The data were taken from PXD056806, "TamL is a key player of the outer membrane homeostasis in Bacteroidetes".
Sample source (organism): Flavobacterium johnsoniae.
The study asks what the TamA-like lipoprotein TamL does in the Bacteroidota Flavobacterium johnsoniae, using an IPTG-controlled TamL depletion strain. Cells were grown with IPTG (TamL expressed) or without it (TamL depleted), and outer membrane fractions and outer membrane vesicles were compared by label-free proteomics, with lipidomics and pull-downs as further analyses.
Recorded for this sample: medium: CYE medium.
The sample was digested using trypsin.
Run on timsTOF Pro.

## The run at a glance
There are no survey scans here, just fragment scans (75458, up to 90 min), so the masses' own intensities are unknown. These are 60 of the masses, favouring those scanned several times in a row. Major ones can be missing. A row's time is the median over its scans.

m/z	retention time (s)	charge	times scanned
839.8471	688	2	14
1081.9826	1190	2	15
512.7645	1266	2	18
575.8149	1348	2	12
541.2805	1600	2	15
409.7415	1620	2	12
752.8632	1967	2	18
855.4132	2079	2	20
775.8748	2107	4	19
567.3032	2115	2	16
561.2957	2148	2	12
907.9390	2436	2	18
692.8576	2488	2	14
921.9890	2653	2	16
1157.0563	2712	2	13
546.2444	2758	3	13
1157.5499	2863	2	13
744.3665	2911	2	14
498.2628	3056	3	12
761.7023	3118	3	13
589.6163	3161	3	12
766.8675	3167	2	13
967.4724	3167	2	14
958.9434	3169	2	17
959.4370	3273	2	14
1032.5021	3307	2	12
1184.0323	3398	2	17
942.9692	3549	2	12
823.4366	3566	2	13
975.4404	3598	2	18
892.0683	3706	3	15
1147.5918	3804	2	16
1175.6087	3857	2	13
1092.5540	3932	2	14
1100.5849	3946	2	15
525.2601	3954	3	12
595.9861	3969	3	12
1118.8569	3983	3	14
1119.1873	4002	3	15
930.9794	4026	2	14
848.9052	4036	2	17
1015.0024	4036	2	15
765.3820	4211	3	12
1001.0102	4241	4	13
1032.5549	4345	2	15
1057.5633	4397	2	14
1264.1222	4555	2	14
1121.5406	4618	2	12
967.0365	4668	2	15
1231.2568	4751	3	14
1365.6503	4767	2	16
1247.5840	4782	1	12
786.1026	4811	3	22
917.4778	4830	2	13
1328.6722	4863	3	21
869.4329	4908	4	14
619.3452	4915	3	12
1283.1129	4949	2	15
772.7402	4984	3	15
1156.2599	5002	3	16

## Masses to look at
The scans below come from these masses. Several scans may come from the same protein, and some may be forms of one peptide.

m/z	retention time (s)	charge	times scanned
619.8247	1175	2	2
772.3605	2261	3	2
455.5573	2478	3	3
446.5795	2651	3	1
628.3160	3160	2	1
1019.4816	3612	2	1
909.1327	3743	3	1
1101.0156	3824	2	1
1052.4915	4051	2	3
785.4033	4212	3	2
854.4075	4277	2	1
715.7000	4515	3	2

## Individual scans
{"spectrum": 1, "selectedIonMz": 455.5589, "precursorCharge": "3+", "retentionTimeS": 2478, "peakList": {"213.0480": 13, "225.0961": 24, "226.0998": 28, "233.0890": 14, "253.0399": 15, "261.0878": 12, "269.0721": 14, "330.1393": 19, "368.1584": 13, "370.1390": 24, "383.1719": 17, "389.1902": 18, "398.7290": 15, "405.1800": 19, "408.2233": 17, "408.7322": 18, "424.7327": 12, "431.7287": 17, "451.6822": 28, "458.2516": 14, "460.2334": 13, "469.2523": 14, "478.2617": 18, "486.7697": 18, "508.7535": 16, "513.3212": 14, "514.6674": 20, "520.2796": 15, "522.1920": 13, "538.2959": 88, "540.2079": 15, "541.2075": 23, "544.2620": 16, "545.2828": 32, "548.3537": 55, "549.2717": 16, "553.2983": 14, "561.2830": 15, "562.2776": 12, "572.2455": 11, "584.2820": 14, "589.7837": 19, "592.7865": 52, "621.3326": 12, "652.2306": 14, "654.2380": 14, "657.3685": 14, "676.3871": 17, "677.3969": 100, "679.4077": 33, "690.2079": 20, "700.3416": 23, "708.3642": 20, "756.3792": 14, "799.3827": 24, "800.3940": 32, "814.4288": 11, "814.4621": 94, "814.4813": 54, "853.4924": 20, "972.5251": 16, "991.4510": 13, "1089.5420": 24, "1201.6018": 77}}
Peak labels: 548.3537 [y4], 677.3969 [y5 +E], 814.4621 [y6 +H], 458.2516 [y7 2+ +T], 972.5251 [y8 +G], 486.7697 [y8 2+], 1201.6018 [y10 +ND], 398.7290 [y6-H2O 2+], 478.2617 [y8-NH3 2+], 592.7865 [y10-NH3 2+], 261.0878 [b2-NH3], 368.1584 [THE internal]
Top hit: YNDGTHEFILR (confident, 99%)

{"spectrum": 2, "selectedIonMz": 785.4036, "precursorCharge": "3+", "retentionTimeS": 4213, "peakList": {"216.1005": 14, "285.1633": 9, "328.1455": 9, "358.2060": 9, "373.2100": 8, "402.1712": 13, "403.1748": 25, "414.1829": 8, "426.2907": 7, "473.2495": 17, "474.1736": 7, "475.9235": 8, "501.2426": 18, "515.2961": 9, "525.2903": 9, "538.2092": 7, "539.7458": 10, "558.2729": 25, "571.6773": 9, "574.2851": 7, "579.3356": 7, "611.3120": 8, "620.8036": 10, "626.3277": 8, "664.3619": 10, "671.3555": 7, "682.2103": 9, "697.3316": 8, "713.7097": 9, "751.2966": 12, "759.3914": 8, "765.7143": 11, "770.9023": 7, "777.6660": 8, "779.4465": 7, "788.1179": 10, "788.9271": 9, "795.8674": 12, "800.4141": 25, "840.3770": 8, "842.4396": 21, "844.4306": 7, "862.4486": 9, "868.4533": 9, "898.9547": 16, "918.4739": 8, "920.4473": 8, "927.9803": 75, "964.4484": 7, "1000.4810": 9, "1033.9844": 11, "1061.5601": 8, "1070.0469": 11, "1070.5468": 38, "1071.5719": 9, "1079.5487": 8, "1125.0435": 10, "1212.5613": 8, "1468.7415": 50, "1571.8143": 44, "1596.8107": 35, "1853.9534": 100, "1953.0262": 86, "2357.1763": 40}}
Peak labels: 579.3356 [y5], 779.4465 [y7 +SI], 1468.7415 [y13], 1596.8107 [y15 +GA], 842.4396 [y16 2+ +S], 898.9547 [y17 2+ +I], 1853.9534 [y18 +G], 1953.0262 [y19 +V], 1070.0469 [y20 2+ +W], 216.1005 [b2 +SQ], 402.1712 [b3 +W], 501.2426 [b4 +V], 558.2729 [b5 +G], 671.3555 [b6 +I], 1033.9844 [b20 2+], 918.4739 [y18-H2O 2+], 1061.5601 [y20-NH3 2+], 473.2495 [a4]
Top hit: SQWVGISGAPETQSFSIHGPLR (probable, 90%)

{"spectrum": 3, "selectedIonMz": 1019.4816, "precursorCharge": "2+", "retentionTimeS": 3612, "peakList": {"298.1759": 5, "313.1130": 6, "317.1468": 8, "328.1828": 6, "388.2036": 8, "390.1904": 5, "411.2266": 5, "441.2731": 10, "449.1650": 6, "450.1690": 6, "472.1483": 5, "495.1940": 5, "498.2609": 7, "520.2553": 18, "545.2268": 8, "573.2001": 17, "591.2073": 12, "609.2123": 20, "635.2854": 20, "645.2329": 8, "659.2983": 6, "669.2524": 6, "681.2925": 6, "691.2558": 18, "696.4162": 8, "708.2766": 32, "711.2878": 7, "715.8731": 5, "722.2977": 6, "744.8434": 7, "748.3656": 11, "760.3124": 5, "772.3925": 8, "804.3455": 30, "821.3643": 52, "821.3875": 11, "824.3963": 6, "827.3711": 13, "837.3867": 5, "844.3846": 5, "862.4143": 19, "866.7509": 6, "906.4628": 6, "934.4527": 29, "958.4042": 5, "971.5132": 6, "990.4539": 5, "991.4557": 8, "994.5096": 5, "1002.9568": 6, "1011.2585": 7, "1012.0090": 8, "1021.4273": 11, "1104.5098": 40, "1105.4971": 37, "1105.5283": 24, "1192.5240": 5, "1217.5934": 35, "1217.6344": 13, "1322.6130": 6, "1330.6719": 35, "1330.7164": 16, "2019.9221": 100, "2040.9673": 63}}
Peak labels: 520.2553 [y4], 635.2854 [y5 +D], 748.3656 [y6 +I], 862.4143 [y7 +N], 990.4539 [y8 +Q], 1104.5098 [y9 +N], 1217.5934 [y10 +L], 1330.6719 [y11 +L], 609.2123 [b5], 708.2766 [b6 +V], 821.3643 [b7 +L], 934.4527 [b8 +L], 388.2036 [y3-H2O], 844.3846 [y7-H2O], 591.2073 [b5-H2O], 691.2558 [b6-NH3], 804.3455 [b7-NH3], 441.2731 [DVLL internal]
Top hit: YDNTDVLLNQNIDNQMK (confident, 99%)

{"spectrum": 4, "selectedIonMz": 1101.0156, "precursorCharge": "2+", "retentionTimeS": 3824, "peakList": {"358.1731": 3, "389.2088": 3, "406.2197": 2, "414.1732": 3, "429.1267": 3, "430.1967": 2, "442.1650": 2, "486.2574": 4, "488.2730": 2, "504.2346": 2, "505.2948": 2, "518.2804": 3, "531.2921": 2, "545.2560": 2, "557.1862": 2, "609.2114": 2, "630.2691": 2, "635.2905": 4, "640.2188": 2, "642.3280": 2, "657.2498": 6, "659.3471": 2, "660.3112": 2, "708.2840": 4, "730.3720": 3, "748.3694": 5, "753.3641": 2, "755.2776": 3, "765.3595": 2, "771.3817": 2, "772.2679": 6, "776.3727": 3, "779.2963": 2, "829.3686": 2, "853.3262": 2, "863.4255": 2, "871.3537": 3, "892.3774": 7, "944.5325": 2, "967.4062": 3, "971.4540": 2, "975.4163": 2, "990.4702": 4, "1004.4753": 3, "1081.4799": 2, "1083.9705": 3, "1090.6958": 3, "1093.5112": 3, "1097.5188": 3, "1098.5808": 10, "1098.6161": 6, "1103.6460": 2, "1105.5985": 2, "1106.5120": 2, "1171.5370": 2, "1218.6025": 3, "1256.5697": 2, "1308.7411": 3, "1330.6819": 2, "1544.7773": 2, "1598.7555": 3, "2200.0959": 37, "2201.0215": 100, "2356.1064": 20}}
Compared with scan 3, the neutral mass is about 163.07 Da heavier. Shared peaks include scan 3's y5, y6, y8 and y11. Shifted by that mass: scan 3's b5 to 772.2679 (b6 here), b6 to 871.3537 (b7 here), b8 to 1097.5188 (b9 here).
Peak labels: 406.2197 [y3 +QMK], 635.2905 [y5 +DN], 748.3694 [y6 +I], 990.4702 [y8 +QN], 1330.6819 [y11 +LLN], 1544.7773 [y13 +DV], 442.1650 [b3 +YYD], 657.2498 [b5 +NT], 772.2679 [b6 +D], 871.3537 [b7 +V], 1097.5188 [b9 +LL], 640.2188 [b5-NH3], 853.3262 [b7-H2O], 967.4062 [b8-NH3], 414.1732 [a3], 2201.0215 [p]
Top hit: YYDNTDVLLNQNIDNQMK (probable, 90%)

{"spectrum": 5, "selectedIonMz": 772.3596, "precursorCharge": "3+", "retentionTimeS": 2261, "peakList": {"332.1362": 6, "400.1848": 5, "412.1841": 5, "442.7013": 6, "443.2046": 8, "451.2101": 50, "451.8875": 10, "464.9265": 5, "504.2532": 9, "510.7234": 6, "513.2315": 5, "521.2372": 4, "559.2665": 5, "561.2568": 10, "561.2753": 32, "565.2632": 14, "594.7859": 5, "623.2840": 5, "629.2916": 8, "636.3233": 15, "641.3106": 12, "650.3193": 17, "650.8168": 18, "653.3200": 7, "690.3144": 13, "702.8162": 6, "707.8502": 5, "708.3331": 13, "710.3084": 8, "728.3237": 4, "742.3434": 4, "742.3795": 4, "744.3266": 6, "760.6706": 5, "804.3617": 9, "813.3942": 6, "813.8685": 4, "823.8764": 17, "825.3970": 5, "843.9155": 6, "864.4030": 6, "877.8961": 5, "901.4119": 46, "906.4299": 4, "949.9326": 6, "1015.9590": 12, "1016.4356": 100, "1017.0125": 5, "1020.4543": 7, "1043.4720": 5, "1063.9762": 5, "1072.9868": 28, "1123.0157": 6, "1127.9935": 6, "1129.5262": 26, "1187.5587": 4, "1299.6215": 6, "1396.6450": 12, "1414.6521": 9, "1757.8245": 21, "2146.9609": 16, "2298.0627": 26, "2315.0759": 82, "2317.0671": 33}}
Peak labels: 504.2532 [y5], 561.2753 [y6 +G], 690.3144 [y7 +E], 804.3617 [y8 +N], 901.4119 [y9 +P], 451.2101 [y9 2+], 1016.4356 [y10 +D], 1129.5262 [y11 +I], 565.2632 [y11 2+], 629.2916 [y13 2+ +GA], 1757.8245 [y17], 1015.9590 [y20 2+ +DGT], 1072.9868 [y21 2+ +N], 400.1848 [b4], 1299.6215 [b13], 650.3193 [b13 2+], 1414.6521 [b14 +D], 813.3942 [b16 2+ +PN], 877.8961 [b17 2+ +E], 906.4299 [b18 2+ +G], 442.7013 [y9-NH3 2+], 813.8685 [y16-H2O 2+], 949.9326 [y19-NH3 2+], 1063.9762 [y21-H2O 2+], 653.3200 [b7-H2O], 521.2372 [b10-NH3 2+], 641.3106 [b13-H2O 2+], 1396.6450 [b14-H2O], 2315.0759 [p], 650.8168 [b13 2+ iso1]
Top hit: AVNDGTISHYGAIDPNEGGNTGR (confident, 99%)

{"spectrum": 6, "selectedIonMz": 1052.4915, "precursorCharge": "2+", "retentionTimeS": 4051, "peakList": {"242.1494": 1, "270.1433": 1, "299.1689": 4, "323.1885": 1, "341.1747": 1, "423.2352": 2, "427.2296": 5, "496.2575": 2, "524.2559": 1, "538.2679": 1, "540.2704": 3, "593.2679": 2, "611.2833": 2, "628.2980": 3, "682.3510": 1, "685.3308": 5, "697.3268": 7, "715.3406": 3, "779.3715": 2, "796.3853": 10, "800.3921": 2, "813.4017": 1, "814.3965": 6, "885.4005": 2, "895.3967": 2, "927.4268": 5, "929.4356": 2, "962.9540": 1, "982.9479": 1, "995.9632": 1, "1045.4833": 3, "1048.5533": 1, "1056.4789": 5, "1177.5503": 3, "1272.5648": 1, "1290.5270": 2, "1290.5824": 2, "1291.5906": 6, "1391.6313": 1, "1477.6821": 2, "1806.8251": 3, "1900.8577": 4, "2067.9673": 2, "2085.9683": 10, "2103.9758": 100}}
Peak labels: 423.2352 [y3 +TFR], 538.2679 [y4 +D], 685.3308 [y5 +F], 813.4017 [y6 +Q], 927.4268 [y8 +GG], 1056.4789 [y9 +E], 1290.5824 [y11 +SF], 299.1689 [b3 +NAL], 427.2296 [b4 +Q], 628.2980 [b6 +NS], 715.3406 [b7 +S], 814.3965 [b8 +V], 1177.5503 [b11 +SFE], 1291.5906 [b13 +GG], 593.2679 [y10-H2O 2+], 1272.5648 [y11-H2O], 1900.8577 [y17-H2O], 524.2559 [b5-NH3], 611.2833 [b6-NH3], 697.3268 [b7-H2O], 796.3853 [b8-H2O], 2103.9758 [p]
Top hit: NALQNSSVSFEGGQFDTFR (confident, 99%)

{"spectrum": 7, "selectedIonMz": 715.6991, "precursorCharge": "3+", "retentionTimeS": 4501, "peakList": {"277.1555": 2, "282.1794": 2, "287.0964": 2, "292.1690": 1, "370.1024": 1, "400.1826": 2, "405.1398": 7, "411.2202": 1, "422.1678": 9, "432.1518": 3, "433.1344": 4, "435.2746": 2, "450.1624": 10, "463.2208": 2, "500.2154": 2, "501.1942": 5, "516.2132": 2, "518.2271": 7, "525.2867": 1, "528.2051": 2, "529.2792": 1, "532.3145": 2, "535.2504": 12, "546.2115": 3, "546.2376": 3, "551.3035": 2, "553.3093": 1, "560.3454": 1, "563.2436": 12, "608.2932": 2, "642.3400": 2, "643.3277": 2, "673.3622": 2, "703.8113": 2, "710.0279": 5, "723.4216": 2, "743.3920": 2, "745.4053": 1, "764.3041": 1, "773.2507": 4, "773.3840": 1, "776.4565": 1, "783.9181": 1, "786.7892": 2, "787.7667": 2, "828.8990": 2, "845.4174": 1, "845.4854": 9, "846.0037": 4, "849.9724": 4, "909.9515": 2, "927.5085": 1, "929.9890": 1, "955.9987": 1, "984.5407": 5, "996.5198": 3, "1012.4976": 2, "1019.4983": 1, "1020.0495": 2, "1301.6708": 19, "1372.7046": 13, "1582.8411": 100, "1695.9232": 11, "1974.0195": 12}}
Peak labels: 996.5198 [y9], 1301.6708 [y12 +PAH], 1372.7046 [y13 +A], 743.3920 [y14 2+ +L], 1582.8411 [y15 +P], 1695.9232 [y16 +L], 929.9890 [y17 2+ +Y], 1974.0195 [y18 +D], 287.0964 [b3 +GND], 450.1624 [b4 +Y], 563.2436 [b5 +L], 773.3840 [b7 +PL], 1012.4976 [b10 +APA], 642.3400 [y12-H2O 2+], 432.1518 [b4-H2O], 433.1344 [b4-NH3], 546.2115 [b5-NH3], 422.1678 [a4], 535.2504 [a5], 710.0279 [p-NH3 3+], 277.1555 [YL internal], 282.1794 [PLA internal]
Top hit: GNDYLPLAPAHTLMNGFSVK (probable, 90%)

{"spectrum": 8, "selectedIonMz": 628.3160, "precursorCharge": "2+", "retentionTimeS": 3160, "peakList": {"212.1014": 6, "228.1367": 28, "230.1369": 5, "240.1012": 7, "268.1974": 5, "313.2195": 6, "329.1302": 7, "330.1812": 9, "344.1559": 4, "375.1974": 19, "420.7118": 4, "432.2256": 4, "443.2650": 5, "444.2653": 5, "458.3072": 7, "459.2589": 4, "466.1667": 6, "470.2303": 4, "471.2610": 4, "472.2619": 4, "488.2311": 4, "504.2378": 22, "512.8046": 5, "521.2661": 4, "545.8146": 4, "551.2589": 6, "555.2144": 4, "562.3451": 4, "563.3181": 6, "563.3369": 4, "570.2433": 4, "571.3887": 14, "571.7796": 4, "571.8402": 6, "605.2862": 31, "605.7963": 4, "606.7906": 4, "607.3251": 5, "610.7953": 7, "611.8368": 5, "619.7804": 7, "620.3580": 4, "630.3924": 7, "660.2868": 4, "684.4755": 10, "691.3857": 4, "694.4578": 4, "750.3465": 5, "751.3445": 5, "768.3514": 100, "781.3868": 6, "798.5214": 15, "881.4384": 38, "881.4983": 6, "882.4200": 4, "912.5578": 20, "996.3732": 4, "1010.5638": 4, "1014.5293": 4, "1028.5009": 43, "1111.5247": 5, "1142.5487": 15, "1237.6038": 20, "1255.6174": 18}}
Peak labels: 504.2378 [y4], 605.2862 [y5 +T], 768.3514 [y6 +Y], 881.4384 [y7 +L], 1028.5009 [y8 +F], 1142.5487 [y9 +N], 571.7796 [y9 2+], 228.1367 [b2 +LN], 375.1974 [b3 +F], 750.3465 [y6-H2O], 471.2610 [b4-NH3], 344.1559 [TQN internal]
Top hit: LNFLYTQNDK (confident, 99%)

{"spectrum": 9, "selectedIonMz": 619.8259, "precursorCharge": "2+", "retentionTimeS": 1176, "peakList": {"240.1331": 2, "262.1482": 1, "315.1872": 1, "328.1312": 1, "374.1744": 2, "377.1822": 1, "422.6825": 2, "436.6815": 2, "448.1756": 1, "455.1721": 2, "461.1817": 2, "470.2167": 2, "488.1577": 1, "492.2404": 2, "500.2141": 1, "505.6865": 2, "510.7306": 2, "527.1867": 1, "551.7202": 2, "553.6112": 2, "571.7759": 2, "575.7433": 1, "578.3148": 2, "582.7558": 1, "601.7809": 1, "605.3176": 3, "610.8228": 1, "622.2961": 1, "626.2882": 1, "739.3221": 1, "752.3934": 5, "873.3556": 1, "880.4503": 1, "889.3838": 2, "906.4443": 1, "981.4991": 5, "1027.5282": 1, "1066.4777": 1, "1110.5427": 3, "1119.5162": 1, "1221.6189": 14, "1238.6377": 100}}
Peak labels: 262.1482 [y2 +SR], 492.2404 [y4 +TE], 752.3934 [y6 +FL], 880.4503 [y7 +Q], 981.4991 [y8 +T], 1110.5427 [y9 +E], 240.1331 [b2-H2O], 1238.6377 [p]
Top hit: KETQFLTESR (confident, 98%)

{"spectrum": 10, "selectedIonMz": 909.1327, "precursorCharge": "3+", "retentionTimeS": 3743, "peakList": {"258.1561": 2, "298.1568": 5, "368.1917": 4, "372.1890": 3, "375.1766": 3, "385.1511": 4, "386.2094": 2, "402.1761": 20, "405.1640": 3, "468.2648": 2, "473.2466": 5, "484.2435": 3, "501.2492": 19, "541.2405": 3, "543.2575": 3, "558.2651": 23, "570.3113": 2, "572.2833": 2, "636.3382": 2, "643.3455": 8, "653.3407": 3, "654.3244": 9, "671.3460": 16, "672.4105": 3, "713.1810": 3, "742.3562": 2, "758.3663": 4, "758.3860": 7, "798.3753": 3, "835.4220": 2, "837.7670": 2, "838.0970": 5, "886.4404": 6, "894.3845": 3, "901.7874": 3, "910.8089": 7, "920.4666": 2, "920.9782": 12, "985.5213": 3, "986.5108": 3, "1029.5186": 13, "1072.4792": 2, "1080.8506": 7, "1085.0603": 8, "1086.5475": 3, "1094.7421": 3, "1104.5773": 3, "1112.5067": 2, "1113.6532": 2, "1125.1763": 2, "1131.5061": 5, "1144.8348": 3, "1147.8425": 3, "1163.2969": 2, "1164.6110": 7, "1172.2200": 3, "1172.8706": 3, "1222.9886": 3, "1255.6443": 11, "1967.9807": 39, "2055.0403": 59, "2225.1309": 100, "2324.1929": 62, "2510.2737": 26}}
Compared with scan 2, this peptide measures about 371.19 Da heavier. Recurring here: scan 2's b3, b4, b5 and b6. Shifted by that mass, divided by the ion's charge: that scan's y15 to 1967.9807 (y18 here), y18 to 2225.1309 (y21 here), y19 to 2324.1929 (y22 here), y20 2+ to 1255.6443 (y23 2+ here).
Peak labels: 920.4666 [y16 2+], 1967.9807 [y18 +GA], 2055.0403 [y19 +S], 2225.1309 [y21 +GI], 2324.1929 [y22 +V], 2510.2737 [y23 +W], 1255.6443 [y23 2+], 402.1761 [b3 +SQW], 501.2492 [b4 +V], 558.2651 [b5 +G], 671.3460 [b6 +I], 758.3860 [b7 +S], 886.4404 [b9 +GA], 372.1890 [y3-H2O], 385.1511 [b3-NH3], 541.2405 [b5-NH3], 653.3407 [b6-H2O], 654.3244 [b6-NH3], 798.3753 [b8-NH3], 473.2466 [a4]
Top hit: SQWVGISGAPETQSFSIHGPLRNEK (probable, 90%)

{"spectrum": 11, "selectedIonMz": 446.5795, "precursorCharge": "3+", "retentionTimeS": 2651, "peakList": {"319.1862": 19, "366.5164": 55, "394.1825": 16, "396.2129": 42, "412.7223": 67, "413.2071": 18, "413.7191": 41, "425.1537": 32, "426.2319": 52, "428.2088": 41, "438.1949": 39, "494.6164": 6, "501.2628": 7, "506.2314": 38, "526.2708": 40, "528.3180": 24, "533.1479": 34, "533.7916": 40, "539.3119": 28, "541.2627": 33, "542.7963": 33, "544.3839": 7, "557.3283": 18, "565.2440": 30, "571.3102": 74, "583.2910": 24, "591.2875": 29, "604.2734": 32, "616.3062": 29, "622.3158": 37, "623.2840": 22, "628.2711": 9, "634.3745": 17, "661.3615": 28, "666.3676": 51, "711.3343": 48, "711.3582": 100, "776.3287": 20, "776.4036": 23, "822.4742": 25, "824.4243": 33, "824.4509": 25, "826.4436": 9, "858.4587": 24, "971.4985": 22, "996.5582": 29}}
Peak labels: 526.2708 [y6], 711.3582 [y8 +GQ], 824.4243 [y9 +I], 412.7223 [y9 2+], 971.4985 [y10 +F], 542.7963 [y11 2+ +L], 571.3102 [y12 2+ +G], 394.1825 [GQHA internal], 528.3180 [PGLFI internal]
Top hit: VPGLFIGQHAGGGK (probable, 90%)

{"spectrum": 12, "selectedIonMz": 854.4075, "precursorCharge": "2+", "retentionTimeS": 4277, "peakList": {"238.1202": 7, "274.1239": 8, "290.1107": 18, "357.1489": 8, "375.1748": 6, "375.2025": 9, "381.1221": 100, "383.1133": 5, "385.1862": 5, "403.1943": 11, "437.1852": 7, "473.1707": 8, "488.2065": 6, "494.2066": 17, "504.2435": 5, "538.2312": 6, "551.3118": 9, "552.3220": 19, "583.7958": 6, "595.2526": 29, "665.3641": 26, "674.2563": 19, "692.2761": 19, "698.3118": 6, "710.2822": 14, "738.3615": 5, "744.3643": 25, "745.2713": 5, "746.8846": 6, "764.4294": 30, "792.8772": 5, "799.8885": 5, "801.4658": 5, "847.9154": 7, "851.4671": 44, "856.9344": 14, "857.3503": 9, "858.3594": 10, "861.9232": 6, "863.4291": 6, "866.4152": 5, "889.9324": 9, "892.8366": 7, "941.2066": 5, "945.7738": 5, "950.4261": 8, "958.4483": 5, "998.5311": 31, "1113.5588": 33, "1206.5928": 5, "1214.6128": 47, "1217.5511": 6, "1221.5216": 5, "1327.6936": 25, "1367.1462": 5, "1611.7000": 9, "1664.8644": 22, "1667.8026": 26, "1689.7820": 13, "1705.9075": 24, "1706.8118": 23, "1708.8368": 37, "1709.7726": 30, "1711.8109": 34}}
Peak labels: 551.3118 [y4], 665.3641 [y5 +N], 764.4294 [y6 +V], 851.4671 [y7 +S], 998.5311 [y8 +F], 1113.5588 [y9 +D], 1214.6128 [y10 +T], 1327.6936 [y11 +I], 744.3643 [y12 2+ +C[Carbamidomethyl]], 381.1221 [b3 +GYC[Carbamidomethyl]], 494.2066 [b4 +I], 595.2526 [b5 +T], 710.2822 [b6 +D], 857.3503 [b7 +F], 692.2761 [b6-H2O], 274.1239 [C[Carbamidomethyl]I internal], 437.1852 [YC[Carbamidomethyl]I internal], 538.2312 [YC[Carbamidomethyl]IT internal]
Top hit: GYC[Carbamidomethyl]ITDFSVNYQIK (confident, 99%)

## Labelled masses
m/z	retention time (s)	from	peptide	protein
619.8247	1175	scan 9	KETQFLTESR	TonB-dependent receptor (A5FD15)
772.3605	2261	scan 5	AVNDGTISHYGAIDPNEGGNTGR	TonB-dependent receptor (A5FD15)
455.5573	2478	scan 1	YNDGTHEFILR	Type IX secretion system membrane protein, PorP/SprF family (A0A1M5M9Y4)
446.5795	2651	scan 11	VPGLFIGQHAGGGK	TonB-dependent receptor (A5FD15)
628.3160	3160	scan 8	LNFLYTQNDK	TonB-dependent receptor (A5FD15)
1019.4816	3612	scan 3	YDNTDVLLNQNIDNQMK	Type IX secretion system membrane protein, PorP/SprF family (A0A1M5M9Y4)
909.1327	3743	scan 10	SQWVGISGAPETQSFSIHGPLRNEK	Type IX secretion system membrane protein, PorP/SprF family (A0A1M5M9Y4)
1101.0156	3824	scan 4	YYDNTDVLLNQNIDNQMK	Type IX secretion system membrane protein, PorP/SprF family (A0A1M5M9Y4)
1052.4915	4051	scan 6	NALQNSSVSFEGGQFDTFR	TonB-dependent receptor (A5FD15)
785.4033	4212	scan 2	SQWVGISGAPETQSFSIHGPLR	Type IX secretion system membrane protein, PorP/SprF family (A0A1M5M9Y4)
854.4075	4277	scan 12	GYC[Carbamidomethyl]ITDFSVNYQIK	TonB-dependent receptor (A5FD15)
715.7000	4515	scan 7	GNDYLPLAPAHTLMNGFSVK	TonB-dependent receptor (A5FD15)

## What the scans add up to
- Scans 1, 2, 3, 4 and 10: 5 peptides of Type IX secretion system membrane protein, PorP/SprF family (SAMN05444388_10499, A0A1M5M9Y4). These scans cover residues 60-84, 140-157 and 284-294 of its 310 residues.
- Scans 5, 6, 7, 8, 9, 11 and 12: 7 peptides of TonB-dependent receptor (Fjoh_3901, A5FD15). These scans cover residues 132-145, 222-240, 314-336, 497-506, 618-637, 666-679 and 696-705 of its 734 residues.